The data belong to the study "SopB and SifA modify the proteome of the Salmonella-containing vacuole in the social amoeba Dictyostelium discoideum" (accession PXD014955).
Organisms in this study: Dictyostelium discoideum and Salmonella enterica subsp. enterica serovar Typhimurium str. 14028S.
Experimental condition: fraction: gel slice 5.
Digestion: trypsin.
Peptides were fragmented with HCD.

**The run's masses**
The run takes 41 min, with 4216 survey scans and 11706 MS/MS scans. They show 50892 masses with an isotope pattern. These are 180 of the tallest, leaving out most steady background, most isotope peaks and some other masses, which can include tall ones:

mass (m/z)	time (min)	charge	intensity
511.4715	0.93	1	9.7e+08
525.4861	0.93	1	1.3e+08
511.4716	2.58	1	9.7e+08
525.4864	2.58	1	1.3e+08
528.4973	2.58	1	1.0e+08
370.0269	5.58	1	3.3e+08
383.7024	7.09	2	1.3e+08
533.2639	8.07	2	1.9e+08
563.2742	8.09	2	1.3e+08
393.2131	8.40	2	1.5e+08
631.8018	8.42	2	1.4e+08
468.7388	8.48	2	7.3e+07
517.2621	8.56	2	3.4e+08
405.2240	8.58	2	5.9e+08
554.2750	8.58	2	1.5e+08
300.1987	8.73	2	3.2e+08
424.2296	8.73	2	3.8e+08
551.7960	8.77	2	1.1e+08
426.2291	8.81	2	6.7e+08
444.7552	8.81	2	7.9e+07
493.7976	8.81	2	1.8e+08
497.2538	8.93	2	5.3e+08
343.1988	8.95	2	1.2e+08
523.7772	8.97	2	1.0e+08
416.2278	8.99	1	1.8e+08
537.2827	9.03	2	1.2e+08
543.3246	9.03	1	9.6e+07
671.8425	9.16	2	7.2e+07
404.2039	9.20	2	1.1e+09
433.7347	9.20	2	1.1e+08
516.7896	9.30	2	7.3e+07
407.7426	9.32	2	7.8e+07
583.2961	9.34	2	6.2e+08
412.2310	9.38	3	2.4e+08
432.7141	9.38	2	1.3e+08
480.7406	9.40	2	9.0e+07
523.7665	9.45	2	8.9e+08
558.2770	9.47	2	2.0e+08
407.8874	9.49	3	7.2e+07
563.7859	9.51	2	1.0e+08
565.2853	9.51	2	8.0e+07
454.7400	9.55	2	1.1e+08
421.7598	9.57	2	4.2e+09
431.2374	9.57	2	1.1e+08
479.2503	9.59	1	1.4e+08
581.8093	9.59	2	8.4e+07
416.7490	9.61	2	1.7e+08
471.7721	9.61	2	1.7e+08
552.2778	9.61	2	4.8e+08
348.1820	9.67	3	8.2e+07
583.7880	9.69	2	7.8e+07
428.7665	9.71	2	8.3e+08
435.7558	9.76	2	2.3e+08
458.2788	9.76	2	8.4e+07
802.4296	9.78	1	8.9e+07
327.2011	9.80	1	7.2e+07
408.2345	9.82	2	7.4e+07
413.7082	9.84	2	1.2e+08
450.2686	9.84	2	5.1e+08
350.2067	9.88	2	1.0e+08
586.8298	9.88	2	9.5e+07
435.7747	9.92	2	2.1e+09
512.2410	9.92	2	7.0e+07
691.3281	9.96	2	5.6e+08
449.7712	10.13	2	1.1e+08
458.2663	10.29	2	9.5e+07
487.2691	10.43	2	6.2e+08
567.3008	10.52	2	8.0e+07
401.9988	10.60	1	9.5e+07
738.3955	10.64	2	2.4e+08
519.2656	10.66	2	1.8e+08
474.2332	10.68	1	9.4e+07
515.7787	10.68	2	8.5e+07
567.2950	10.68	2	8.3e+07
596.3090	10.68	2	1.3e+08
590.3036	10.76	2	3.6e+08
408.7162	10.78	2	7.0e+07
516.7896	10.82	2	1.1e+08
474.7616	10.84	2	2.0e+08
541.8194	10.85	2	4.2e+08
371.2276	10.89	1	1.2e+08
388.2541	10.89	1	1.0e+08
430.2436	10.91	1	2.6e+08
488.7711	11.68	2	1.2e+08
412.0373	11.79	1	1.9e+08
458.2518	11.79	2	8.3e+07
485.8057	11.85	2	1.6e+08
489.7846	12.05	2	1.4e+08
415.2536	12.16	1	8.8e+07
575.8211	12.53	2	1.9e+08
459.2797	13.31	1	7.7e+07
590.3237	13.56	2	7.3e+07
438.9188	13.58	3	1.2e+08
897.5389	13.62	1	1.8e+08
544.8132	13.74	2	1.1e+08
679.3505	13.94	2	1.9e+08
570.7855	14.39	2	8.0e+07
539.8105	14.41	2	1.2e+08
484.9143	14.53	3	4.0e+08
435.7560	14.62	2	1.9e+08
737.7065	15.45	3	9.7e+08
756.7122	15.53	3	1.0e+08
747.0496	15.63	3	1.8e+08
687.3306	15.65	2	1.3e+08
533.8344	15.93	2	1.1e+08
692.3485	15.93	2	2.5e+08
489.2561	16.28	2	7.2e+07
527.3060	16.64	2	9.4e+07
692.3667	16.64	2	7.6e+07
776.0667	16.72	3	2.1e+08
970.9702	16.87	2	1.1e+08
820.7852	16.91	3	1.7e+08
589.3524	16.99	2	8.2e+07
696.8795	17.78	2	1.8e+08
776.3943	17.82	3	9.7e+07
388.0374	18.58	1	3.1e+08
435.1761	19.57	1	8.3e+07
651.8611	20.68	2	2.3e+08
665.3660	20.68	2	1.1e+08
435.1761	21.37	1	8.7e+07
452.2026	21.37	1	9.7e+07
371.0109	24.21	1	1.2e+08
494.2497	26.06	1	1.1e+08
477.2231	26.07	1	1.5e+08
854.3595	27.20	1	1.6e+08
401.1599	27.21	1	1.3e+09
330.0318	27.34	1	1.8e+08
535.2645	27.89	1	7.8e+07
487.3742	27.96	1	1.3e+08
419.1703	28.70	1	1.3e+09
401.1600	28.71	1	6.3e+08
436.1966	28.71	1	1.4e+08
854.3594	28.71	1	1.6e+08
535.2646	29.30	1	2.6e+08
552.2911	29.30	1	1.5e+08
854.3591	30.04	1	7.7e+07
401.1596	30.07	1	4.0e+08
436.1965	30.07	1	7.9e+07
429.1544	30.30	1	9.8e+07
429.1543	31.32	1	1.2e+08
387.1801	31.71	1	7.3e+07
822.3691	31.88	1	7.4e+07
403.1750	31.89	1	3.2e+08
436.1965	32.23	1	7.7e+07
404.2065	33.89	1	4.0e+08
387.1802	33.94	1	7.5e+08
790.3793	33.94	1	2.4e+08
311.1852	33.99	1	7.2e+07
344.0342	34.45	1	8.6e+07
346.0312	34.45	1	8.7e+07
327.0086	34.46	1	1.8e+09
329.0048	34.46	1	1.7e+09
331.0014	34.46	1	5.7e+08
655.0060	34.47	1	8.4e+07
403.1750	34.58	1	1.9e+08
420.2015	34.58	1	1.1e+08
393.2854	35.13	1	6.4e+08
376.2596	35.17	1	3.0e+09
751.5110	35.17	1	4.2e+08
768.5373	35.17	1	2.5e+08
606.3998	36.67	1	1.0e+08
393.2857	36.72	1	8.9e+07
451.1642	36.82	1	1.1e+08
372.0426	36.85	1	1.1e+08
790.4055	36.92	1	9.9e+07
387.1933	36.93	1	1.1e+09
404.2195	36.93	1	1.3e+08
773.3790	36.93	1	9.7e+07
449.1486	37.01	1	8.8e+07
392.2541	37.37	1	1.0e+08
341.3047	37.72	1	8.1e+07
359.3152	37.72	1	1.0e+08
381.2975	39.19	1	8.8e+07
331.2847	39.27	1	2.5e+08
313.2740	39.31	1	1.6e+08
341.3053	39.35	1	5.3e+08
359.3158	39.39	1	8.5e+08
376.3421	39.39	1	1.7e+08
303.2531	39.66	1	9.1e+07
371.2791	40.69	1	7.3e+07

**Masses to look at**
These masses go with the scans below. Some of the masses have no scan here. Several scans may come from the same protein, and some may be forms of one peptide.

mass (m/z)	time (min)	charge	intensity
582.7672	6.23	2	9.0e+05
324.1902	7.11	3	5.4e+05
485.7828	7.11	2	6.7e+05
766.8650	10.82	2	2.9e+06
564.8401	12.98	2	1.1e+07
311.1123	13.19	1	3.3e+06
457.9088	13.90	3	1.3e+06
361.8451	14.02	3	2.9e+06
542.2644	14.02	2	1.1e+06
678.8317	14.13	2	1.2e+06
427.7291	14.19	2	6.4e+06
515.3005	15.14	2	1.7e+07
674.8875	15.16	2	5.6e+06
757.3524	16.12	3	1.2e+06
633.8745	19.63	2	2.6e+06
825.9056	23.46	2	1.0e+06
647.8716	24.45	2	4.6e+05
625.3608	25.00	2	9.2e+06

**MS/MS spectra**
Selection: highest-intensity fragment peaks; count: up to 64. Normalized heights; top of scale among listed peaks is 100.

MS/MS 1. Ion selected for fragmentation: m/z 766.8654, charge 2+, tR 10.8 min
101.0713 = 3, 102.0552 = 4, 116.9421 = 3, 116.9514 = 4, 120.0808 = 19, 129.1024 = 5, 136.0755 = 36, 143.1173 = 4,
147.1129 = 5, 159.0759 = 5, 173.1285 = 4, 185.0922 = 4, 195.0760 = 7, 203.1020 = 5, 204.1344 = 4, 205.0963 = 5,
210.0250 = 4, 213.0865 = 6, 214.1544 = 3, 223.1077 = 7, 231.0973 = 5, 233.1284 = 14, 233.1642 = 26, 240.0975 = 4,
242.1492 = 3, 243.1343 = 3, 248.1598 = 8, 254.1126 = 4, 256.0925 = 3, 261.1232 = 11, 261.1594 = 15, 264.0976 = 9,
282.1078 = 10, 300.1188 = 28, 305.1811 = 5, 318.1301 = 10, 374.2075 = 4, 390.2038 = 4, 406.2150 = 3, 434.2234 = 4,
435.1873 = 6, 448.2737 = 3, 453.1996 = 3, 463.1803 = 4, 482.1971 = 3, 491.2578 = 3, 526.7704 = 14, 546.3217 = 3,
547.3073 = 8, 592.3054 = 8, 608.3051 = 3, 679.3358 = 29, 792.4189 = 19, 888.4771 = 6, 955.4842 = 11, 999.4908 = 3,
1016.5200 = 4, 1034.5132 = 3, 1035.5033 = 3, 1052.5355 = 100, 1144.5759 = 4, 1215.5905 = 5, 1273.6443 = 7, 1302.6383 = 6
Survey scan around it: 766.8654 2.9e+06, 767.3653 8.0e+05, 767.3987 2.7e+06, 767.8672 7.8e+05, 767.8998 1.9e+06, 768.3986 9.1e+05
Ranking:
  ETSYPYLSTTQSR (firm)
From: Vacuolar protein sorting-associated protein 45 (vps45, Q54GE3)
Matched peaks:
101.0713 = 3 Q immonium, 102.0552 = 4 a1, 116.9421 = 3 n/a, 116.9514 = 4 n/a, 120.0808 = 19 n/a, 129.1024 = 5 n/a, 136.0755 = 36 Y immonium, 143.1173 = 4 n/a,
147.1129 = 5 n/a, 159.0759 = 5 n/a, 173.1285 = 4 n/a, 185.0922 = 4 n/a, 195.0760 = 7 n/a, 203.1020 = 5 a2, 204.1344 = 4 n/a, 205.0963 = 5 n/a,
210.0250 = 4 n/a, 213.0865 = 6 b2-H2O, 214.1544 = 3 n/a, 223.1077 = 7 n/a, 231.0973 = 5 b2, 233.1284 = 14 YP-CO internal, 233.1642 = 26 n/a, 240.0975 = 4 n/a,
242.1492 = 3 n/a, 243.1343 = 3 n/a, 248.1598 = 8 n/a, 254.1126 = 4 n/a, 256.0925 = 3 n/a, 261.1232 = 11 YP internal, 261.1594 = 15 n/a, 264.0976 = 9 n/a,
282.1078 = 10 n/a, 300.1188 = 28 b3-H2O, 305.1811 = 5 n/a, 318.1301 = 10 b3, 374.2075 = 4 PYL internal, 390.2038 = 4 y3, 406.2150 = 3 n/a, 434.2234 = 4 n/a,
435.1873 = 6 n/a, 448.2737 = 3 n/a, 453.1996 = 3 n/a, 463.1803 = 4 b4-H2O, 482.1971 = 3 n/a, 491.2578 = 3 y4, 526.7704 = 14 y9^2, 546.3217 = 3 n/a,
547.3073 = 8 n/a, 592.3054 = 8 y5, 608.3051 = 3 y10^2, 679.3358 = 29 y6, 792.4189 = 19 y7, 888.4771 = 6 n/a, 955.4842 = 11 y8, 999.4908 = 3 n/a,
1016.5200 = 4 n/a, 1034.5132 = 3 y9-H2O, 1035.5033 = 3 y9-NH3, 1052.5355 = 100 y9, 1144.5759 = 4 n/a, 1215.5905 = 5 y10, 1273.6443 = 7 n/a, 1302.6383 = 6 y11

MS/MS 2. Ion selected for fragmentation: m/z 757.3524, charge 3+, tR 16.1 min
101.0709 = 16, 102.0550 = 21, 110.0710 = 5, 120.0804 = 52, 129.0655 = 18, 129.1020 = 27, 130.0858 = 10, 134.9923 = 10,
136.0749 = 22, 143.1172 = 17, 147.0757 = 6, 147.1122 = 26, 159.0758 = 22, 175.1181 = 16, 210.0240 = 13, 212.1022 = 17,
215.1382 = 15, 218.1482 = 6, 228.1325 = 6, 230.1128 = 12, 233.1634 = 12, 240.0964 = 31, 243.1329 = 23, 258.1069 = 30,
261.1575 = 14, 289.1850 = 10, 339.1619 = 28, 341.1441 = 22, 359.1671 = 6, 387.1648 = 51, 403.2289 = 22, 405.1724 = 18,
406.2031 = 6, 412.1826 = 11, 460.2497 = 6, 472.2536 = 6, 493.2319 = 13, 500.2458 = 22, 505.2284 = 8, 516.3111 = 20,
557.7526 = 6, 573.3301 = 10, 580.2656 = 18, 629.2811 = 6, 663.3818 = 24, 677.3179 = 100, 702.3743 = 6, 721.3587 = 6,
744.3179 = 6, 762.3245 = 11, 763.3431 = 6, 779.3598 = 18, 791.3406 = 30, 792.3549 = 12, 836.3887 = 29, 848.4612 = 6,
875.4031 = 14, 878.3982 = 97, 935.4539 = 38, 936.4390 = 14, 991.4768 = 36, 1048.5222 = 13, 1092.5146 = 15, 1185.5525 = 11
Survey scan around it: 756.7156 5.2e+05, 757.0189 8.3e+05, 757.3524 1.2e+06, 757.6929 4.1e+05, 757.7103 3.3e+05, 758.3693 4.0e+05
Ranking:
  EQFLEDLSSTQ[Deamidated]ISNPSSSSGR (fair)
  EQFLEDLSSTQISNPSSSSGR isolated at M+1 (speculative)
Either deamidation, or the instrument picked a heavier isotope.
From: Vacuolar protein sorting-associated protein 45 (vps45, Q54GE3)
Matched peaks (first sequence):
101.0709 = 16 Q immonium, 102.0550 = 21 a1, 110.0710 = 5 n/a, 120.0804 = 52 F immonium, 129.0655 = 18 n/a, 129.1020 = 27 n/a, 130.0858 = 10 n/a, 134.9923 = 10 n/a,
136.0749 = 22 n/a, 143.1172 = 17 n/a, 147.0757 = 6 n/a, 147.1122 = 26 n/a, 159.0758 = 22 n/a, 175.1181 = 16 y1, 210.0240 = 13 n/a, 212.1022 = 17 NP internal,
215.1382 = 15 LE-CO internal, 218.1482 = 6 n/a, 228.1325 = 6 n/a, 230.1128 = 12 a2, 233.1634 = 12 FL-CO internal, 240.0964 = 31 b2-H2O, 243.1329 = 23 LE internal, 258.1069 = 30 b2,
261.1575 = 14 FL internal, 289.1850 = 10 n/a, 339.1619 = 28 y7^2, 341.1441 = 22 n/a, 359.1671 = 6 n/a, 387.1648 = 51 b3-H2O, 403.2289 = 22 n/a, 405.1724 = 18 b3,
406.2031 = 6 y4, 412.1826 = 11 n/a, 460.2497 = 6 n/a, 472.2536 = 6 n/a, 493.2319 = 13 y5, 500.2458 = 22 b4-H2O, 505.2284 = 8 FLED internal, 516.3111 = 20 n/a,
557.7526 = 6 n/a, 573.3301 = 10 n/a, 580.2656 = 18 y6, 629.2811 = 6 b5-H2O, 663.3818 = 24 n/a, 677.3179 = 100 y7, 702.3743 = 6 n/a, 721.3587 = 6 n/a,
744.3179 = 6 b6-H2O, 762.3245 = 11 b6, 763.3431 = 6 n/a, 779.3598 = 18 n/a, 791.3406 = 30 n/a, 792.3549 = 12 n/a, 836.3887 = 29 n/a, 848.4612 = 6 n/a,
875.4031 = 14 b7, 878.3982 = 97 y9, 935.4539 = 38 n/a, 936.4390 = 14 n/a, 991.4768 = 36 y10, 1048.5222 = 13 n/a, 1092.5146 = 15 n/a, 1185.5525 = 11 n/a

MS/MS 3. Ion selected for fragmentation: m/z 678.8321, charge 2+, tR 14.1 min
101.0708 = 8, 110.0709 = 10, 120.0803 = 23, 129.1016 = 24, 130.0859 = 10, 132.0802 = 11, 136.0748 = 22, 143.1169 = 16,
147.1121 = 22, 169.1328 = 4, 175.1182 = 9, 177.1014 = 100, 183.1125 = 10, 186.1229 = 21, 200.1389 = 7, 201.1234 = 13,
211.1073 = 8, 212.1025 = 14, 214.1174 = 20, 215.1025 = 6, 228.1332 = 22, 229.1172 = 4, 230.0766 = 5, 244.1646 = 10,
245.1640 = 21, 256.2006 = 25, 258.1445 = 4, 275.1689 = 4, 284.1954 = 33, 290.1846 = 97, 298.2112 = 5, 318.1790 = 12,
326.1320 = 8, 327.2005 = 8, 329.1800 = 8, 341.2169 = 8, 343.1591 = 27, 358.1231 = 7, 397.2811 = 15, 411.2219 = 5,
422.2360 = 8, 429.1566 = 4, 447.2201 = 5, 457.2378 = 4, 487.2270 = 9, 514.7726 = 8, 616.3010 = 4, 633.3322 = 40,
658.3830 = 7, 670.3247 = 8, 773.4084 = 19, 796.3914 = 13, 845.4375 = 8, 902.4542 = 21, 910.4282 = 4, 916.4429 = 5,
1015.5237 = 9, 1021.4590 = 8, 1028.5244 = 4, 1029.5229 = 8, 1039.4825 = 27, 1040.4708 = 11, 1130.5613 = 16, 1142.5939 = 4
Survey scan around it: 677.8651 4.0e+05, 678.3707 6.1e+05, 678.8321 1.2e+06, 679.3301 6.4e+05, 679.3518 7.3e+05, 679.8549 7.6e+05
Ranking:
  [Carbamidomethyl]-FIENYPNFQK (fair)
From: Vacuolar protein sorting-associated protein 45 (vps45, Q54GE3), if the peptide is right
Matched peaks:
101.0708 = 8 Q immonium, 110.0709 = 10 n/a, 120.0803 = 23 F immonium, 129.1016 = 24 y1-H2O, 130.0859 = 10 y1-NH3, 132.0802 = 11 n/a, 136.0748 = 22 Y immonium, 143.1169 = 16 n/a,
147.1121 = 22 y1, 169.1328 = 4 n/a, 175.1182 = 9 n/a, 177.1014 = 100 a1, 183.1125 = 10 n/a, 186.1229 = 21 n/a, 200.1389 = 7 n/a, 201.1234 = 13 n/a,
211.1073 = 8 n/a, 212.1025 = 14 PN internal, 214.1174 = 20 n/a, 215.1025 = 6 n/a, 228.1332 = 22 n/a, 229.1172 = 4 n/a, 230.0766 = 5 n/a, 244.1646 = 10 n/a,
245.1640 = 21 n/a, 256.2006 = 25 n/a, 258.1445 = 4 y2-NH3, 275.1689 = 4 y2, 284.1954 = 33 n/a, 290.1846 = 97 a2, 298.2112 = 5 n/a, 318.1790 = 12 b2,
326.1320 = 8 n/a, 327.2005 = 8 n/a, 329.1800 = 8 n/a, 341.2169 = 8 n/a, 343.1591 = 27 n/a, 358.1231 = 7 n/a, 397.2811 = 15 n/a, 411.2219 = 5 n/a,
422.2360 = 8 y3, 429.1566 = 4 n/a, 447.2201 = 5 b3, 457.2378 = 4 n/a, 487.2270 = 9 PNFQ internal, 514.7726 = 8 n/a, 616.3010 = 4 y5-NH3, 633.3322 = 40 y5,
658.3830 = 7 n/a, 670.3247 = 8 n/a, 773.4084 = 19 n/a, 796.3914 = 13 y6, 845.4375 = 8 n/a, 902.4542 = 21 n/a, 910.4282 = 4 y7, 916.4429 = 5 n/a,
1015.5237 = 9 n/a, 1021.4590 = 8 y8-H2O, 1028.5244 = 4 n/a, 1029.5229 = 8 n/a, 1039.4825 = 27 y8, 1040.4708 = 11 n/a, 1130.5613 = 16 n/a, 1142.5939 = 4 n/a

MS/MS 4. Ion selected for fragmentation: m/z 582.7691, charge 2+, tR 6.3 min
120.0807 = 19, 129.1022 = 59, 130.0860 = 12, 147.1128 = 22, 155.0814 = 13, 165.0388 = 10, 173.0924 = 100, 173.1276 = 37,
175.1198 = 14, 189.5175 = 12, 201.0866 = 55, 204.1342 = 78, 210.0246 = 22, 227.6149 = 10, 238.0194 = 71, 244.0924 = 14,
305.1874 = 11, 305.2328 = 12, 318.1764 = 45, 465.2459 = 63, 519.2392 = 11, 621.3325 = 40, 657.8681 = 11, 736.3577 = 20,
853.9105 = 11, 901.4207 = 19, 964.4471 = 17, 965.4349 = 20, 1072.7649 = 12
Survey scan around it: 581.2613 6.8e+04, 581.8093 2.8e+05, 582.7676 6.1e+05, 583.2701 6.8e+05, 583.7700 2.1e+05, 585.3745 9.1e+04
Ranking:
  AENNDGVFNGK (firm)
From: Putative aldehyde dehydrogenase family 7 member A1 homolog (DDB_G0276821, P83401)
Matched peaks:
120.0807 = 19 F immonium, 129.1022 = 59 y1-H2O, 130.0860 = 12 y1-NH3, 147.1128 = 22 y1, 155.0814 = 13 n/a, 165.0388 = 10 n/a, 173.0924 = 100 a2, 173.1276 = 37 n/a,
175.1198 = 14 n/a, 189.5175 = 12 n/a, 201.0866 = 55 b2, 204.1342 = 78 y2, 210.0246 = 22 n/a, 227.6149 = 10 n/a, 238.0194 = 71 n/a, 244.0924 = 14 EN internal,
305.1874 = 11 n/a, 305.2328 = 12 n/a, 318.1764 = 45 y3, 465.2459 = 63 y4, 519.2392 = 11 n/a, 621.3325 = 40 y6, 657.8681 = 11 n/a, 736.3577 = 20 y7,
853.9105 = 11 n/a, 901.4207 = 19 n/a, 964.4471 = 17 y9, 965.4349 = 20 n/a, 1072.7649 = 12 n/a

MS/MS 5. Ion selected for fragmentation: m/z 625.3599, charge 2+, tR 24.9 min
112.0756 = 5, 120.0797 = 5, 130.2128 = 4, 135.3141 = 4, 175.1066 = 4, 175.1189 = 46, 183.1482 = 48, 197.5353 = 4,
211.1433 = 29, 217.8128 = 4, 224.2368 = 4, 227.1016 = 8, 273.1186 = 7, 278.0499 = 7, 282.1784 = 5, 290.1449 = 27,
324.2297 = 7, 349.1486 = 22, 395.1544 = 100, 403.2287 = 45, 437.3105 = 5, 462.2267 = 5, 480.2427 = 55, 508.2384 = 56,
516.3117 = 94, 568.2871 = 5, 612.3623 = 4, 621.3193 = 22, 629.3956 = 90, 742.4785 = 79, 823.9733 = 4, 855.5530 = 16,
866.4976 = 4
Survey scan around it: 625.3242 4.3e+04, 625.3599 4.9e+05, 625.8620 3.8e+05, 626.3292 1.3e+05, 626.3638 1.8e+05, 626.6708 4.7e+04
Ranking:
  [Gln->pyro-Glu]-QGEPLLLILDR (firm)
From: Vacuolar protein sorting-associated protein 45 (vps45, Q54GE3)
Matched peaks:
112.0756 = 5 n/a, 120.0797 = 5 n/a, 130.2128 = 4 n/a, 135.3141 = 4 n/a, 175.1066 = 4 n/a, 175.1189 = 46 y1, 183.1482 = 48 PL-CO internal, 197.5353 = 4 n/a,
211.1433 = 29 PL internal, 217.8128 = 4 n/a, 224.2368 = 4 n/a, 227.1016 = 8 EP internal, 273.1186 = 7 y2-NH3, 278.0499 = 7 n/a, 282.1784 = 5 n/a, 290.1449 = 27 y2,
324.2297 = 7 PLL internal, 349.1486 = 22 n/a, 395.1544 = 100 b4, 403.2287 = 45 y3, 437.3105 = 5 PLLL internal, 462.2267 = 5 n/a, 480.2427 = 55 a5, 508.2384 = 56 b5,
516.3117 = 94 y4, 568.2871 = 5 n/a, 612.3623 = 4 n/a, 621.3193 = 22 b6, 629.3956 = 90 y5, 742.4785 = 79 y6, 823.9733 = 4 n/a, 855.5530 = 16 n/a,
866.4976 = 4 n/a

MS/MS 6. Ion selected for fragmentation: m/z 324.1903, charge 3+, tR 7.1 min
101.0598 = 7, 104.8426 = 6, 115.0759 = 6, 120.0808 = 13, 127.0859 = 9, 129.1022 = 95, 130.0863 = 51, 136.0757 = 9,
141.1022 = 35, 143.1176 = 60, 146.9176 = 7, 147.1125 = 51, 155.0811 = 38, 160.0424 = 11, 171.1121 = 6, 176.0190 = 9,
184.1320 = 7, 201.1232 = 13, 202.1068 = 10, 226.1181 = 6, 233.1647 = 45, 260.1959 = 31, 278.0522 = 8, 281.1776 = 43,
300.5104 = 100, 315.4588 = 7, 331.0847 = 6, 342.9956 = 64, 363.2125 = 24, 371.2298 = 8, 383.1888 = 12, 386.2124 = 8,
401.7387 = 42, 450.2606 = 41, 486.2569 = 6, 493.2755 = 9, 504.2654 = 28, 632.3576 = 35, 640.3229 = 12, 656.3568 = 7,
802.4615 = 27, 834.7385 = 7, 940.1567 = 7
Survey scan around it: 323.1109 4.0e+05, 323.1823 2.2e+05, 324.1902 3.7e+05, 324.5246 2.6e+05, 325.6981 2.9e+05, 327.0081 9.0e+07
Ranking:
  APGIKDELK (firm)
From: Vacuolar protein sorting-associated protein 45 (vps45, Q54GE3)
Matched peaks:
101.0598 = 7 n/a, 104.8426 = 6 n/a, 115.0759 = 6 n/a, 120.0808 = 13 n/a, 127.0859 = 9 n/a, 129.1022 = 95 y1-H2O, 130.0863 = 51 y1-NH3, 136.0757 = 9 n/a,
141.1022 = 35 a2, 143.1176 = 60 n/a, 146.9176 = 7 n/a, 147.1125 = 51 y1, 155.0811 = 38 n/a, 160.0424 = 11 n/a, 171.1121 = 6 n/a, 176.0190 = 9 n/a,
184.1320 = 7 n/a, 201.1232 = 13 n/a, 202.1068 = 10 n/a, 226.1181 = 6 b3, 233.1647 = 45 n/a, 260.1959 = 31 y2, 278.0522 = 8 n/a, 281.1776 = 43 n/a,
300.5104 = 100 y8^3, 315.4588 = 7 n/a, 331.0847 = 6 n/a, 342.9956 = 64 n/a, 363.2125 = 24 n/a, 371.2298 = 8 y3-H2O, 383.1888 = 12 n/a, 386.2124 = 8 n/a,
401.7387 = 42 y7^2, 450.2606 = 41 y8^2, 486.2569 = 6 y4-H2O, 493.2755 = 9 n/a, 504.2654 = 28 y4, 632.3576 = 35 y5, 640.3229 = 12 n/a, 656.3568 = 7 n/a,
802.4615 = 27 y7, 834.7385 = 7 n/a, 940.1567 = 7 n/a

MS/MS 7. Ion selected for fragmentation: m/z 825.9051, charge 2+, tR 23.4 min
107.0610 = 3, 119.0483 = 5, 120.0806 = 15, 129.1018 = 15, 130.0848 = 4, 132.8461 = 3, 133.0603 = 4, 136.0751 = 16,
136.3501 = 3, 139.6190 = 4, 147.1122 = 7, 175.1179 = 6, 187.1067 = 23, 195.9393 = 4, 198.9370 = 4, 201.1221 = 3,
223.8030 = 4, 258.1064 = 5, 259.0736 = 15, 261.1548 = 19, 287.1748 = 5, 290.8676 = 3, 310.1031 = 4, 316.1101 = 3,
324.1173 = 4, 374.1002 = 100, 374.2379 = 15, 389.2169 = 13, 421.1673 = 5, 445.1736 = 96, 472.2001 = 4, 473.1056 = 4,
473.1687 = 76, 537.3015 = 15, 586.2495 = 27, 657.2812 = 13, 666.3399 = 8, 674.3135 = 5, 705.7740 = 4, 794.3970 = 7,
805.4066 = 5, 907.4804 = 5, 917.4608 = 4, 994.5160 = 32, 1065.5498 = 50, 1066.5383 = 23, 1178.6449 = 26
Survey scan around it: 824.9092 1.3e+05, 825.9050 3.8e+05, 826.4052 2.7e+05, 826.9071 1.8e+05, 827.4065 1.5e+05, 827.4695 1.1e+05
Ranking:
  [Gln->pyro-Glu]-QM[Oxidation]DVIASIQEYINK (firm)
From: Vacuolar protein sorting-associated protein 45 (vps45, Q54GE3)
Matched peaks:
107.0610 = 3 n/a, 119.0483 = 5 n/a, 120.0806 = 15 n/a, 129.1018 = 15 y1-H2O, 130.0848 = 4 y1-NH3, 132.8461 = 3 n/a, 133.0603 = 4 n/a, 136.0751 = 16 Y immonium,
136.3501 = 3 n/a, 139.6190 = 4 n/a, 147.1122 = 7 y1, 175.1179 = 6 n/a, 187.1067 = 23 n/a, 195.9393 = 4 n/a, 198.9370 = 4 n/a, 201.1221 = 3 SI internal,
223.8030 = 4 n/a, 258.1064 = 5 QE internal, 259.0736 = 15 b2, 261.1548 = 19 y2, 287.1748 = 5 n/a, 290.8676 = 3 n/a, 310.1031 = 4 b3-CH4SO, 316.1101 = 3 n/a,
324.1173 = 4 n/a, 374.1002 = 100 b3, 374.2379 = 15 y3, 389.2169 = 13 n/a, 421.1673 = 5 QEY internal, 445.1736 = 96 a4, 472.2001 = 4 n/a, 473.1056 = 4 n/a,
473.1687 = 76 b4, 537.3015 = 15 y4, 586.2495 = 27 b5, 657.2812 = 13 b6, 666.3399 = 8 y5, 674.3135 = 5 n/a, 705.7740 = 4 n/a, 794.3970 = 7 y6,
805.4066 = 5 n/a, 907.4804 = 5 y7, 917.4608 = 4 n/a, 994.5160 = 32 y8, 1065.5498 = 50 y9, 1066.5383 = 23 n/a, 1178.6449 = 26 y10

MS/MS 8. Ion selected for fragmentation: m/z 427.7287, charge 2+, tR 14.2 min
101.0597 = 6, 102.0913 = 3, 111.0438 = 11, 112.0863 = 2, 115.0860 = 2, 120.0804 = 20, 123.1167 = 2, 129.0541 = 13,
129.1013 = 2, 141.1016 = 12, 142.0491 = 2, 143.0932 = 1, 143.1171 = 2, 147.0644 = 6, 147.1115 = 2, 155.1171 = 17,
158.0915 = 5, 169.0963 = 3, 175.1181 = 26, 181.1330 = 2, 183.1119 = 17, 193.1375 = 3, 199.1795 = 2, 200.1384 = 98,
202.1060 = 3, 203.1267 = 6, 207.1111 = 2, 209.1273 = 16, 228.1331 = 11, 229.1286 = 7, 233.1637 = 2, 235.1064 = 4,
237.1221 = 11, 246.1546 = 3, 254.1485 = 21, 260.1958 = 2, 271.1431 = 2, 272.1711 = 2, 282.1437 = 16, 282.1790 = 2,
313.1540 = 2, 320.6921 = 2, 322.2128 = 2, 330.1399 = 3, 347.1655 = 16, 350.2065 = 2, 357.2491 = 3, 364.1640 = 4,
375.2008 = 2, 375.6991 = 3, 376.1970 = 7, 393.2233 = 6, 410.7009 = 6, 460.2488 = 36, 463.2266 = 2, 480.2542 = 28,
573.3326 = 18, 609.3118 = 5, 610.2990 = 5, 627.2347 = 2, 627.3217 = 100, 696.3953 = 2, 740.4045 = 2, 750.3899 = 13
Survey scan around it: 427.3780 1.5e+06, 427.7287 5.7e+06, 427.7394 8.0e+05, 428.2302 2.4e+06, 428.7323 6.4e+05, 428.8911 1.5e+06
Ranking:
  NIFSFAR (firm)
From: Vacuolar protein sorting-associated protein 45 (vps45, Q54GE3)
Matched peaks:
101.0597 = 6 n/a, 102.0913 = 3 n/a, 111.0438 = 11 n/a, 112.0863 = 2 R-NH3 immonium, 115.0860 = 2 n/a, 120.0804 = 20 F immonium, 123.1167 = 2 n/a, 129.0541 = 13 n/a,
129.1013 = 2 n/a, 141.1016 = 12 n/a, 142.0491 = 2 n/a, 143.0932 = 1 n/a, 143.1171 = 2 n/a, 147.0644 = 6 n/a, 147.1115 = 2 n/a, 155.1171 = 17 n/a,
158.0915 = 5 y1-NH3, 169.0963 = 3 n/a, 175.1181 = 26 y1, 181.1330 = 2 n/a, 183.1119 = 17 n/a, 193.1375 = 3 n/a, 199.1795 = 2 n/a, 200.1384 = 98 a2,
202.1060 = 3 n/a, 203.1267 = 6 n/a, 207.1111 = 2 FS-CO internal, 209.1273 = 16 n/a, 228.1331 = 11 b2, 229.1286 = 7 y2-NH3, 233.1637 = 2 n/a, 235.1064 = 4 FS internal,
237.1221 = 11 n/a, 246.1546 = 3 y2, 254.1485 = 21 n/a, 260.1958 = 2 n/a, 271.1431 = 2 n/a, 272.1711 = 2 n/a, 282.1437 = 16 n/a, 282.1790 = 2 n/a,
313.1540 = 2 n/a, 320.6921 = 2 n/a, 322.2128 = 2 n/a, 330.1399 = 3 n/a, 347.1655 = 16 n/a, 350.2065 = 2 n/a, 357.2491 = 3 n/a, 364.1640 = 4 n/a,
375.2008 = 2 b3, 375.6991 = 3 n/a, 376.1970 = 7 y3-NH3, 393.2233 = 6 y3, 410.7009 = 6 n/a, 460.2488 = 36 n/a, 463.2266 = 2 y4-NH3, 480.2542 = 28 y4,
573.3326 = 18 n/a, 609.3118 = 5 n/a, 610.2990 = 5 y5-NH3, 627.2347 = 2 n/a, 627.3217 = 100 y5, 696.3953 = 2 n/a, 740.4045 = 2 y6, 750.3899 = 13 n/a

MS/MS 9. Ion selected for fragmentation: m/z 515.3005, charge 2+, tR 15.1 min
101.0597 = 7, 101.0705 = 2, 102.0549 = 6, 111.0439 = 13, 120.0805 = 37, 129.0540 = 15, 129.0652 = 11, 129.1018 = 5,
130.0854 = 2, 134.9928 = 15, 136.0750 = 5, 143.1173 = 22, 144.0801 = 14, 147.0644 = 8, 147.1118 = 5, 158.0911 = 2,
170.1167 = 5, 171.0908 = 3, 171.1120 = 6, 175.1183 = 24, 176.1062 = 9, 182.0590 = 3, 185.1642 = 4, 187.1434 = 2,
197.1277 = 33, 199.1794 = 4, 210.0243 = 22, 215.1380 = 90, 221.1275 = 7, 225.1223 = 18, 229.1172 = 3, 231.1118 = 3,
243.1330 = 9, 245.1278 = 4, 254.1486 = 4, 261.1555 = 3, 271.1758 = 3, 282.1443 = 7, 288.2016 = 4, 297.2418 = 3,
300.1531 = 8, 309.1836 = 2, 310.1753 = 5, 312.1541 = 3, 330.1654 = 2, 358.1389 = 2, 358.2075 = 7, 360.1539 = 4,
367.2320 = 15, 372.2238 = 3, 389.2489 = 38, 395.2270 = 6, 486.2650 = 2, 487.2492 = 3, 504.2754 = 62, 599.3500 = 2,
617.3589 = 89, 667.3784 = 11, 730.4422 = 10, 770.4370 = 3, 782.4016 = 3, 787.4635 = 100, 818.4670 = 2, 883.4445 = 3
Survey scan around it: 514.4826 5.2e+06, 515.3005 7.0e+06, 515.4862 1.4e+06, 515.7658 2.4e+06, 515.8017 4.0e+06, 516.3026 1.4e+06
Ranking:
  EIGLIDTLR (firm)
From: Vacuolar protein sorting-associated protein 45 (vps45, Q54GE3)
Matched peaks:
101.0597 = 7 n/a, 101.0705 = 2 n/a, 102.0549 = 6 a1, 111.0439 = 13 n/a, 120.0805 = 37 n/a, 129.0540 = 15 n/a, 129.0652 = 11 n/a, 129.1018 = 5 n/a,
130.0854 = 2 n/a, 134.9928 = 15 n/a, 136.0750 = 5 n/a, 143.1173 = 22 IG-CO internal, 144.0801 = 14 n/a, 147.0644 = 8 n/a, 147.1118 = 5 n/a, 158.0911 = 2 y1-NH3,
170.1167 = 5 n/a, 171.0908 = 3 n/a, 171.1120 = 6 IG internal, 175.1183 = 24 y1, 176.1062 = 9 n/a, 182.0590 = 3 n/a, 185.1642 = 4 n/a, 187.1434 = 2 n/a,
197.1277 = 33 n/a, 199.1794 = 4 n/a, 210.0243 = 22 n/a, 215.1380 = 90 a2, 221.1275 = 7 n/a, 225.1223 = 18 b2-H2O, 229.1172 = 3 ID internal, 231.1118 = 3 n/a,
243.1330 = 9 b2, 245.1278 = 4 n/a, 254.1486 = 4 n/a, 261.1555 = 3 n/a, 271.1758 = 3 y2-NH3, 282.1443 = 7 b3-H2O, 288.2016 = 4 y2, 297.2418 = 3 n/a,
300.1531 = 8 b3, 309.1836 = 2 y5^2, 310.1753 = 5 n/a, 312.1541 = 3 IDT-H2O internal, 330.1654 = 2 IDT internal, 358.1389 = 2 n/a, 358.2075 = 7 n/a, 360.1539 = 4 n/a,
367.2320 = 15 n/a, 372.2238 = 3 y3-NH3, 389.2489 = 38 y3, 395.2270 = 6 b4-H2O, 486.2650 = 2 y4-H2O, 487.2492 = 3 y4-NH3, 504.2754 = 62 y4, 599.3500 = 2 y5-H2O,
617.3589 = 89 y5, 667.3784 = 11 n/a, 730.4422 = 10 y6, 770.4370 = 3 y7-NH3, 782.4016 = 3 n/a, 787.4635 = 100 y7, 818.4670 = 2 n/a, 883.4445 = 3 n/a

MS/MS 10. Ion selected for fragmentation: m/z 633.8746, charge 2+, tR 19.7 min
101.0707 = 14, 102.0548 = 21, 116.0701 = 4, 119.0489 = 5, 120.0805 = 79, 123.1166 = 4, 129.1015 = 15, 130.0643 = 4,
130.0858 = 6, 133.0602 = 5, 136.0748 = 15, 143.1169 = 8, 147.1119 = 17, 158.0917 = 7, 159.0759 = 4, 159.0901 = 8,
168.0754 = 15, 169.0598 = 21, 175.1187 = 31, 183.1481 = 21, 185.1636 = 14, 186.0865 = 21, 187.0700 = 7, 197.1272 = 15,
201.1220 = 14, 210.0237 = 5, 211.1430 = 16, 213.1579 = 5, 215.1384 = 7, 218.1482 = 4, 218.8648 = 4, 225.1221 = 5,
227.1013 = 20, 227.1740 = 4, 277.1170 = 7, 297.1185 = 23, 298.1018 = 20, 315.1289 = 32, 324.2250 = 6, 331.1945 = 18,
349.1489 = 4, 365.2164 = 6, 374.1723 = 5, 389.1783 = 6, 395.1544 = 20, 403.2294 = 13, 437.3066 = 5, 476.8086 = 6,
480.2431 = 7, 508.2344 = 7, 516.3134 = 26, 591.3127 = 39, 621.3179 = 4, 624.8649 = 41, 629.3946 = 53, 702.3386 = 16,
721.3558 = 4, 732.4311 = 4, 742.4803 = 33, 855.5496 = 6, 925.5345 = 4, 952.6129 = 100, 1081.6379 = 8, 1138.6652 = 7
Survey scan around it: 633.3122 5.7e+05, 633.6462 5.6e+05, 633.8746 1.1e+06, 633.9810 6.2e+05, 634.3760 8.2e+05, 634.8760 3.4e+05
Against scan 5, this peptide measures about 17.03 Da heavier. Recurring here: scan 5's y1, y3, y4, y5 and y6.
Ranking:
  QGEPLLLILDR (firm)
From: Vacuolar protein sorting-associated protein 45 (vps45, Q54GE3)
Matched peaks:
101.0707 = 14 a1, 102.0548 = 21 E immonium, 116.0701 = 4 n/a, 119.0489 = 5 n/a, 120.0805 = 79 n/a, 123.1166 = 4 n/a, 129.1015 = 15 n/a, 130.0643 = 4 n/a,
130.0858 = 6 n/a, 133.0602 = 5 n/a, 136.0748 = 15 n/a, 143.1169 = 8 n/a, 147.1119 = 17 n/a, 158.0917 = 7 a2, 159.0759 = 4 GE-CO internal, 159.0901 = 8 n/a,
168.0754 = 15 b2-H2O, 169.0598 = 21 b2-NH3, 175.1187 = 31 y1, 183.1481 = 21 PL-CO internal, 185.1636 = 14 n/a, 186.0865 = 21 b2, 187.0700 = 7 GE internal, 197.1272 = 15 n/a,
201.1220 = 14 n/a, 210.0237 = 5 n/a, 211.1430 = 16 PL internal, 213.1579 = 5 n/a, 215.1384 = 7 n/a, 218.1482 = 4 n/a, 218.8648 = 4 n/a, 225.1221 = 5 n/a,
227.1013 = 20 EP internal, 227.1740 = 4 LL internal, 277.1170 = 7 n/a, 297.1185 = 23 b3-H2O, 298.1018 = 20 b3-NH3, 315.1289 = 32 b3, 324.2250 = 6 PLL internal, 331.1945 = 18 n/a,
349.1489 = 4 n/a, 365.2164 = 6 n/a, 374.1723 = 5 n/a, 389.1783 = 6 n/a, 395.1544 = 20 b4-NH3, 403.2294 = 13 y3, 437.3066 = 5 n/a, 476.8086 = 6 y8^2,
480.2431 = 7 n/a, 508.2344 = 7 b5-NH3, 516.3134 = 26 y4, 591.3127 = 39 n/a, 621.3179 = 4 b6-NH3, 624.8649 = 41 precursor-H2O^2, 629.3946 = 53 y5, 702.3386 = 16 n/a,
721.3558 = 4 n/a, 732.4311 = 4 n/a, 742.4803 = 33 y6, 855.5496 = 6 y7, 925.5345 = 4 n/a, 952.6129 = 100 y8, 1081.6379 = 8 n/a, 1138.6652 = 7 y10

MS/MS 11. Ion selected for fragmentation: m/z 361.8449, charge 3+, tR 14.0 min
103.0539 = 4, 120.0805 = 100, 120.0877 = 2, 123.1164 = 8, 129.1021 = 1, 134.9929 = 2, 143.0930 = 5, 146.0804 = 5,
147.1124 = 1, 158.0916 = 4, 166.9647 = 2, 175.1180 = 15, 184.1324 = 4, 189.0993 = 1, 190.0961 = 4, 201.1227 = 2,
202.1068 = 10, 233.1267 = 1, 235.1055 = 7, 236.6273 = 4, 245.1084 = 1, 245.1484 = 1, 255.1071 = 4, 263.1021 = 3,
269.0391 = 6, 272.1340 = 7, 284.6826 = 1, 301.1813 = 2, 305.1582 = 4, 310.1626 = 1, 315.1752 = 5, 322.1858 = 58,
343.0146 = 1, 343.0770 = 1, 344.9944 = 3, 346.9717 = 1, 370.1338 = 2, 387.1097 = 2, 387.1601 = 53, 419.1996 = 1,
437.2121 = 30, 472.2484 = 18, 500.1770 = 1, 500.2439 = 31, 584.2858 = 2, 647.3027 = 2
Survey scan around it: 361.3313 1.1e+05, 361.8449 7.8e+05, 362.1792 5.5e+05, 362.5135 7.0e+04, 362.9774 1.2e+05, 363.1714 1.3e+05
Ranking:
  DRDLFDFR (firm)
From: Vacuolar protein sorting-associated protein 45 (vps45, Q54GE3)
Matched peaks:
103.0539 = 4 n/a, 120.0805 = 100 F immonium, 120.0877 = 2 n/a, 123.1164 = 8 n/a, 129.1021 = 1 n/a, 134.9929 = 2 n/a, 143.0930 = 5 n/a, 146.0804 = 5 n/a,
147.1124 = 1 n/a, 158.0916 = 4 y1-NH3, 166.9647 = 2 n/a, 175.1180 = 15 y1, 184.1324 = 4 n/a, 189.0993 = 1 n/a, 190.0961 = 4 n/a, 201.1227 = 2 n/a,
202.1068 = 10 n/a, 233.1267 = 1 y5^3, 235.1055 = 7 FD-CO internal, 236.6273 = 4 n/a, 245.1084 = 1 n/a, 245.1484 = 1 n/a, 255.1071 = 4 b2-NH3, 263.1021 = 3 FD internal,
269.0391 = 6 n/a, 272.1340 = 7 b2, 284.6826 = 1 n/a, 301.1813 = 2 n/a, 305.1582 = 4 y2-NH3, 310.1626 = 1 n/a, 315.1752 = 5 n/a, 322.1858 = 58 y2,
343.0146 = 1 n/a, 343.0770 = 1 n/a, 344.9944 = 3 n/a, 346.9717 = 1 n/a, 370.1338 = 2 b3-NH3, 387.1097 = 2 n/a, 387.1601 = 53 b3, 419.1996 = 1 y3-H2O,
437.2121 = 30 y3, 472.2484 = 18 a4, 500.1770 = 1 n/a, 500.2439 = 31 b4, 584.2858 = 2 y4, 647.3027 = 2 n/a

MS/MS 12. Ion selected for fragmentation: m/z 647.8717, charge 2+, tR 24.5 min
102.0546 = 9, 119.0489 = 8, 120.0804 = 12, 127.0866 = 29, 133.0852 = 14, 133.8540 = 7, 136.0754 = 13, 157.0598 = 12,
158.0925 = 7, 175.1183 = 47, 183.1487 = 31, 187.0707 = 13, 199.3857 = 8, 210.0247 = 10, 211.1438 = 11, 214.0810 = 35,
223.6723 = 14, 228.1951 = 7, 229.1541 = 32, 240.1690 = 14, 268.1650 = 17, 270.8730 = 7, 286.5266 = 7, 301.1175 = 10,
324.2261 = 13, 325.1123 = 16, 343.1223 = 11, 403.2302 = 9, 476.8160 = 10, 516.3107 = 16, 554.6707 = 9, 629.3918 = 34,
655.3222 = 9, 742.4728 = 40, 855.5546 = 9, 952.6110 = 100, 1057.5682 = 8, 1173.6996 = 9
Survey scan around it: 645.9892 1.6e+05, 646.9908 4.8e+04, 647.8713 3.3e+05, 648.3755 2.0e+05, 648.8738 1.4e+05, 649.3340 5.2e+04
Compared with scan 10, the neutral mass is about 27.99 Da heavier. The peaks in common include that scan's y1, y3, y4, y5, y6, y7, y8 and y8^2. Moved by the same mass: that scan's b2 to 214.0810, b3 to 343.1223.
Ranking:
  [Formyl]-QGEPLLLILDR (good)
From: Vacuolar protein sorting-associated protein 45 (vps45, Q54GE3)
Matched peaks:
102.0546 = 9 E immonium, 119.0489 = 8 n/a, 120.0804 = 12 n/a, 127.0866 = 29 n/a, 133.0852 = 14 n/a, 133.8540 = 7 n/a, 136.0754 = 13 n/a, 157.0598 = 12 b1,
158.0925 = 7 y1-NH3, 175.1183 = 47 y1, 183.1487 = 31 PL-CO internal, 187.0707 = 13 GE internal, 199.3857 = 8 n/a, 210.0247 = 10 n/a, 211.1438 = 11 PL internal, 214.0810 = 35 b2,
223.6723 = 14 n/a, 228.1951 = 7 n/a, 229.1541 = 32 n/a, 240.1690 = 14 n/a, 268.1650 = 17 n/a, 270.8730 = 7 n/a, 286.5266 = 7 n/a, 301.1175 = 10 n/a,
324.2261 = 13 PLL internal, 325.1123 = 16 b3-H2O, 343.1223 = 11 b3, 403.2302 = 9 y3, 476.8160 = 10 y8^2, 516.3107 = 16 y4, 554.6707 = 9 n/a, 629.3918 = 34 y5,
655.3222 = 9 n/a, 742.4728 = 40 y6, 855.5546 = 9 y7, 952.6110 = 100 y8, 1057.5682 = 8 n/a, 1173.6996 = 9 n/a

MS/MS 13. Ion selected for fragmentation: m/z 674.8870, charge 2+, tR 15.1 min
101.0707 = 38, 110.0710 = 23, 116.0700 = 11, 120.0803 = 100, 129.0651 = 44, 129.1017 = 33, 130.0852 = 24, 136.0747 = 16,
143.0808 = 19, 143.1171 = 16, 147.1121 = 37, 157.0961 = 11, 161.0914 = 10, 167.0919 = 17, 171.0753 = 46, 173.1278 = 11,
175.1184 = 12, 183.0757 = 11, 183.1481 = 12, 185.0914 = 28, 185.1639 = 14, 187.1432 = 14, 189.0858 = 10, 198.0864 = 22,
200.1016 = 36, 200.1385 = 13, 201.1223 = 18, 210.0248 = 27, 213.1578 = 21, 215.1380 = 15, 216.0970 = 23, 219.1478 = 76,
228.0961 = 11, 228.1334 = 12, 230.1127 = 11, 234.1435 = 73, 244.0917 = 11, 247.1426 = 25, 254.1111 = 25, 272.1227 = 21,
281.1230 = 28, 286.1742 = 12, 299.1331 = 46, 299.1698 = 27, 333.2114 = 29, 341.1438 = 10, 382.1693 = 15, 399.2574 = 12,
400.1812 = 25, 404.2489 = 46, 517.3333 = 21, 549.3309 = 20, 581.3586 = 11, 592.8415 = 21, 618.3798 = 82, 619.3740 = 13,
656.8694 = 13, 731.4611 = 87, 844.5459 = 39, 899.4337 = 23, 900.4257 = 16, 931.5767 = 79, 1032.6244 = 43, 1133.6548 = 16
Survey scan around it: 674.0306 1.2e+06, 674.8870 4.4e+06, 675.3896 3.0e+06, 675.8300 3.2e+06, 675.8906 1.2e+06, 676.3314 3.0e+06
Ranking:
  GASTTSLITLAVSK (firm)
From: Putative aldehyde dehydrogenase family 7 member A1 homolog (DDB_G0276821, P83401)
Matched peaks:
101.0707 = 38 a2, 110.0710 = 23 n/a, 116.0700 = 11 n/a, 120.0803 = 100 n/a, 129.0651 = 44 b2, 129.1017 = 33 y1-H2O, 130.0852 = 24 y1-NH3, 136.0747 = 16 n/a,
143.0808 = 19 n/a, 143.1171 = 16 n/a, 147.1121 = 37 y1, 157.0961 = 11 n/a, 161.0914 = 10 ST-CO internal, 167.0919 = 17 n/a, 171.0753 = 46 ST-H2O internal, 173.1278 = 11 SL-CO internal,
175.1184 = 12 n/a, 183.0757 = 11 n/a, 183.1481 = 12 n/a, 185.0914 = 28 n/a, 185.1639 = 14 n/a, 187.1432 = 14 IT-CO internal, 189.0858 = 10 ST internal, 198.0864 = 22 b3-H2O,
200.1016 = 36 n/a, 200.1385 = 13 n/a, 201.1223 = 18 SL internal, 210.0248 = 27 n/a, 213.1578 = 21 n/a, 215.1380 = 15 IT internal, 216.0970 = 23 b3, 219.1478 = 76 n/a,
228.0961 = 11 n/a, 228.1334 = 12 n/a, 230.1127 = 11 n/a, 234.1435 = 73 y2, 244.0917 = 11 n/a, 247.1426 = 25 n/a, 254.1111 = 25 n/a, 272.1227 = 21 n/a,
281.1230 = 28 n/a, 286.1742 = 12 TLA internal, 299.1331 = 46 b4-H2O, 299.1698 = 27 n/a, 333.2114 = 29 y3, 341.1438 = 10 n/a, 382.1693 = 15 n/a, 399.2574 = 12 ITLA internal,
400.1812 = 25 b5-H2O, 404.2489 = 46 y4, 517.3333 = 21 y5, 549.3309 = 20 n/a, 581.3586 = 11 n/a, 592.8415 = 21 n/a, 618.3798 = 82 y6, 619.3740 = 13 n/a,
656.8694 = 13 n/a, 731.4611 = 87 y7, 844.5459 = 39 y8, 899.4337 = 23 n/a, 900.4257 = 16 n/a, 931.5767 = 79 y9, 1032.6244 = 43 y10, 1133.6548 = 16 n/a

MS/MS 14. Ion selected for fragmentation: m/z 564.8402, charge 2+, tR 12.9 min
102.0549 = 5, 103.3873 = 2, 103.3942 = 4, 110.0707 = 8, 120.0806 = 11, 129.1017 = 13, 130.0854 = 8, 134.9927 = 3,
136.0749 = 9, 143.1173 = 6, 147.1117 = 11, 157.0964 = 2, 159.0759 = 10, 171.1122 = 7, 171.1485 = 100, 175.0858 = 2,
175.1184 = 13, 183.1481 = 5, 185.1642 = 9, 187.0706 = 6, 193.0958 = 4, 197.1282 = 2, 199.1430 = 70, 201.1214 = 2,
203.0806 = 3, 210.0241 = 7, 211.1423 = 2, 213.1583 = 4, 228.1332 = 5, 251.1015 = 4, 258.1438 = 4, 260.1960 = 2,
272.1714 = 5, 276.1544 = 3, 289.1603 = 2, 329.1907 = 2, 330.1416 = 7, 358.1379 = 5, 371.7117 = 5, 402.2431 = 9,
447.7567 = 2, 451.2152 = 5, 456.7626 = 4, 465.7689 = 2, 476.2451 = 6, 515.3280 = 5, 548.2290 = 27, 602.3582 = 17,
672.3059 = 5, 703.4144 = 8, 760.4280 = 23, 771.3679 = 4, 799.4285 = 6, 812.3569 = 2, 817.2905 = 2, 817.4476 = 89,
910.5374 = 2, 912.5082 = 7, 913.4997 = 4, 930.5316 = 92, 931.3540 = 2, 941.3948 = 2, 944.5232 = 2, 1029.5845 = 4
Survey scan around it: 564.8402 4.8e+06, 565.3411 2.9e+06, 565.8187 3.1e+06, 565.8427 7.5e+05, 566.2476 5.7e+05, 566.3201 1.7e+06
Ranking:
  VVLGGTSILNR (firm)
From: Vacuolar protein sorting-associated protein 45 (vps45, Q54GE3)
Matched peaks:
102.0549 = 5 n/a, 103.3873 = 2 n/a, 103.3942 = 4 n/a, 110.0707 = 8 n/a, 120.0806 = 11 n/a, 129.1017 = 13 n/a, 130.0854 = 8 n/a, 134.9927 = 3 n/a,
136.0749 = 9 n/a, 143.1173 = 6 LG-CO internal, 147.1117 = 11 n/a, 157.0964 = 2 n/a, 159.0759 = 10 GT internal, 171.1122 = 7 LG internal, 171.1485 = 100 a2, 175.0858 = 2 n/a,
175.1184 = 13 y1, 183.1481 = 5 n/a, 185.1642 = 9 VL-CO internal, 187.0706 = 6 n/a, 193.0958 = 4 n/a, 197.1282 = 2 n/a, 199.1430 = 70 b2, 201.1214 = 2 SI internal,
203.0806 = 3 n/a, 210.0241 = 7 n/a, 211.1423 = 2 n/a, 213.1583 = 4 VL internal, 228.1332 = 5 LN internal, 251.1015 = 4 n/a, 258.1438 = 4 n/a, 260.1960 = 2 n/a,
272.1714 = 5 n/a, 276.1544 = 3 n/a, 289.1603 = 2 y2, 329.1907 = 2 n/a, 330.1416 = 7 n/a, 358.1379 = 5 n/a, 371.7117 = 5 y7-H2O^2, 402.2431 = 9 y3,
447.7567 = 2 n/a, 451.2152 = 5 n/a, 456.7626 = 4 y9-H2O^2, 465.7689 = 2 y9^2, 476.2451 = 6 n/a, 515.3280 = 5 y4, 548.2290 = 27 n/a, 602.3582 = 17 y5,
672.3059 = 5 n/a, 703.4144 = 8 n/a, 760.4280 = 23 y7, 771.3679 = 4 n/a, 799.4285 = 6 n/a, 812.3569 = 2 n/a, 817.2905 = 2 n/a, 817.4476 = 89 y8,
910.5374 = 2 n/a, 912.5082 = 7 n/a, 913.4997 = 4 y9-NH3, 930.5316 = 92 y9, 931.3540 = 2 n/a, 941.3948 = 2 n/a, 944.5232 = 2 n/a, 1029.5845 = 4 n/a

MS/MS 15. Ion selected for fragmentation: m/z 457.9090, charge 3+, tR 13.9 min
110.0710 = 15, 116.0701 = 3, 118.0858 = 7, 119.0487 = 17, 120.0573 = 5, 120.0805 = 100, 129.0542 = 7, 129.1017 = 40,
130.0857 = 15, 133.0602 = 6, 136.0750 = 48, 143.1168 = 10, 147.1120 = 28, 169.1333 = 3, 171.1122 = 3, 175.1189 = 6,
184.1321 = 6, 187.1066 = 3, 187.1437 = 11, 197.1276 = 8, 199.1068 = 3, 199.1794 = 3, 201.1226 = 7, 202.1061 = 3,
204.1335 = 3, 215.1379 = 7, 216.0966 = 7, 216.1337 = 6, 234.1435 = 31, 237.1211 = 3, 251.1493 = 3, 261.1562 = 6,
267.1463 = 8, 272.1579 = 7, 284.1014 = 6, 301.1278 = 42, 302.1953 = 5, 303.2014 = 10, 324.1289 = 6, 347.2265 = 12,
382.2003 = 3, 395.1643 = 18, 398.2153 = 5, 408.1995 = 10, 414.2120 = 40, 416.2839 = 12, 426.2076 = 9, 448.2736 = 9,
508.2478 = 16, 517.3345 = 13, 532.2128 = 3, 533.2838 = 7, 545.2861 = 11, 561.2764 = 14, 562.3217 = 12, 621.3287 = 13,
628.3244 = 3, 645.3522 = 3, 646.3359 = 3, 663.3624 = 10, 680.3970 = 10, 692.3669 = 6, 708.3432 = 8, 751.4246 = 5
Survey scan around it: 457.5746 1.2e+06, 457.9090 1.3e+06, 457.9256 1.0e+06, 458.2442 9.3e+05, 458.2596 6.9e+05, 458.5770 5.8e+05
Ranking:
  YHLFFTNTISK isolated at M+1 (firm)
From: Vacuolar protein sorting-associated protein 45 (vps45, Q54GE3)
Matched peaks:
110.0710 = 15 H immonium, 116.0701 = 3 n/a, 118.0858 = 7 n/a, 119.0487 = 17 n/a, 120.0573 = 5 n/a, 120.0805 = 100 F immonium, 129.0542 = 7 n/a, 129.1017 = 40 y1-H2O,
130.0857 = 15 y1-NH3, 133.0602 = 6 n/a, 136.0750 = 48 Y immonium, 143.1168 = 10 n/a, 147.1120 = 28 y1, 169.1333 = 3 n/a, 171.1122 = 3 n/a, 175.1189 = 6 n/a,
184.1321 = 6 n/a, 187.1066 = 3 n/a, 187.1437 = 11 TI-CO internal, 197.1276 = 8 TI-H2O internal, 199.1068 = 3 n/a, 199.1794 = 3 n/a, 201.1226 = 7 IS internal, 202.1061 = 3 n/a,
204.1335 = 3 n/a, 215.1379 = 7 TI internal, 216.0966 = 7 TN internal, 216.1337 = 6 y2-H2O, 234.1435 = 31 y2, 237.1211 = 3 n/a, 251.1493 = 3 HL internal, 261.1562 = 6 LF internal,
267.1463 = 8 n/a, 272.1579 = 7 n/a, 284.1014 = 6 n/a, 301.1278 = 42 b2, 302.1953 = 5 n/a, 303.2014 = 10 n/a, 324.1289 = 6 n/a, 347.2265 = 12 y3,
382.2003 = 3 n/a, 395.1643 = 18 n/a, 398.2153 = 5 HLF internal, 408.1995 = 10 n/a, 414.2120 = 40 b3, 416.2839 = 12 n/a, 426.2076 = 9 n/a, 448.2736 = 9 y4,
508.2478 = 16 n/a, 517.3345 = 13 n/a, 532.2128 = 3 n/a, 533.2838 = 7 a4, 545.2861 = 11 y5-NH3, 561.2764 = 14 b4, 562.3217 = 12 y5, 621.3287 = 13 n/a,
628.3244 = 3 n/a, 645.3522 = 3 y6-H2O, 646.3359 = 3 y6-NH3, 663.3624 = 10 y6, 680.3970 = 10 n/a, 692.3669 = 6 n/a, 708.3432 = 8 b5, 751.4246 = 5 n/a

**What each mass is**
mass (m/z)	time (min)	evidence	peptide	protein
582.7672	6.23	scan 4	AENNDGVFNGK	DDB_G0276821
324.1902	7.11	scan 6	APGIKDELK	vps45
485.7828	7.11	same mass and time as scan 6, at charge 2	APGIKDELK	vps45
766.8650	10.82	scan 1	ETSYPYLSTTQSR	vps45
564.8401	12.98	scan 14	VVLGGTSILNR	vps45
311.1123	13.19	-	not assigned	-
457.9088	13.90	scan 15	YHLFFTNTISK isolated at M+1	vps45
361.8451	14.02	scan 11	DRDLFDFR	vps45
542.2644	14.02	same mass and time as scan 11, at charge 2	DRDLFDFR	vps45
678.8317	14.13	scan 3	[Carbamidomethyl]-FIENYPNFQK (uncertain)	vps45, if the peptide is right
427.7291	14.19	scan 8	NIFSFAR	vps45
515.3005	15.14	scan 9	EIGLIDTLR	vps45
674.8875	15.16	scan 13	GASTTSLITLAVSK	DDB_G0276821
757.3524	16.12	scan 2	EQFLEDLSSTQ[Deamidated]ISNPSSSSGR (uncertain)	vps45
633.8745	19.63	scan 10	QGEPLLLILDR	vps45
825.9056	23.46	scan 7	[Gln->pyro-Glu]-QM[Oxidation]DVIASIQEYINK	vps45
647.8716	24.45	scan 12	[Formyl]-QGEPLLLILDR	vps45
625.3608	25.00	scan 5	[Gln->pyro-Glu]-QGEPLLLILDR	vps45

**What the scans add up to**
- Scans 1, 2, 5, 6, 7, 8, 9, 10, 11, 12, 14 and 15: 10 peptides of Vacuolar protein sorting-associated protein 45 (vps45, Q54GE3). These scans cover residues 5-18, 97-107, 202-209, 211-221, 255-263, 418-426, 443-449, 484-496 and 531-562 of its 563 residues. Scan 3 may belong here too.
- Scans 4 and 13: 2 peptides of Putative aldehyde dehydrogenase family 7 member A1 homolog (DDB_G0276821, P83401). These scans cover residues 17-27 and 188-201 of its 509 residues.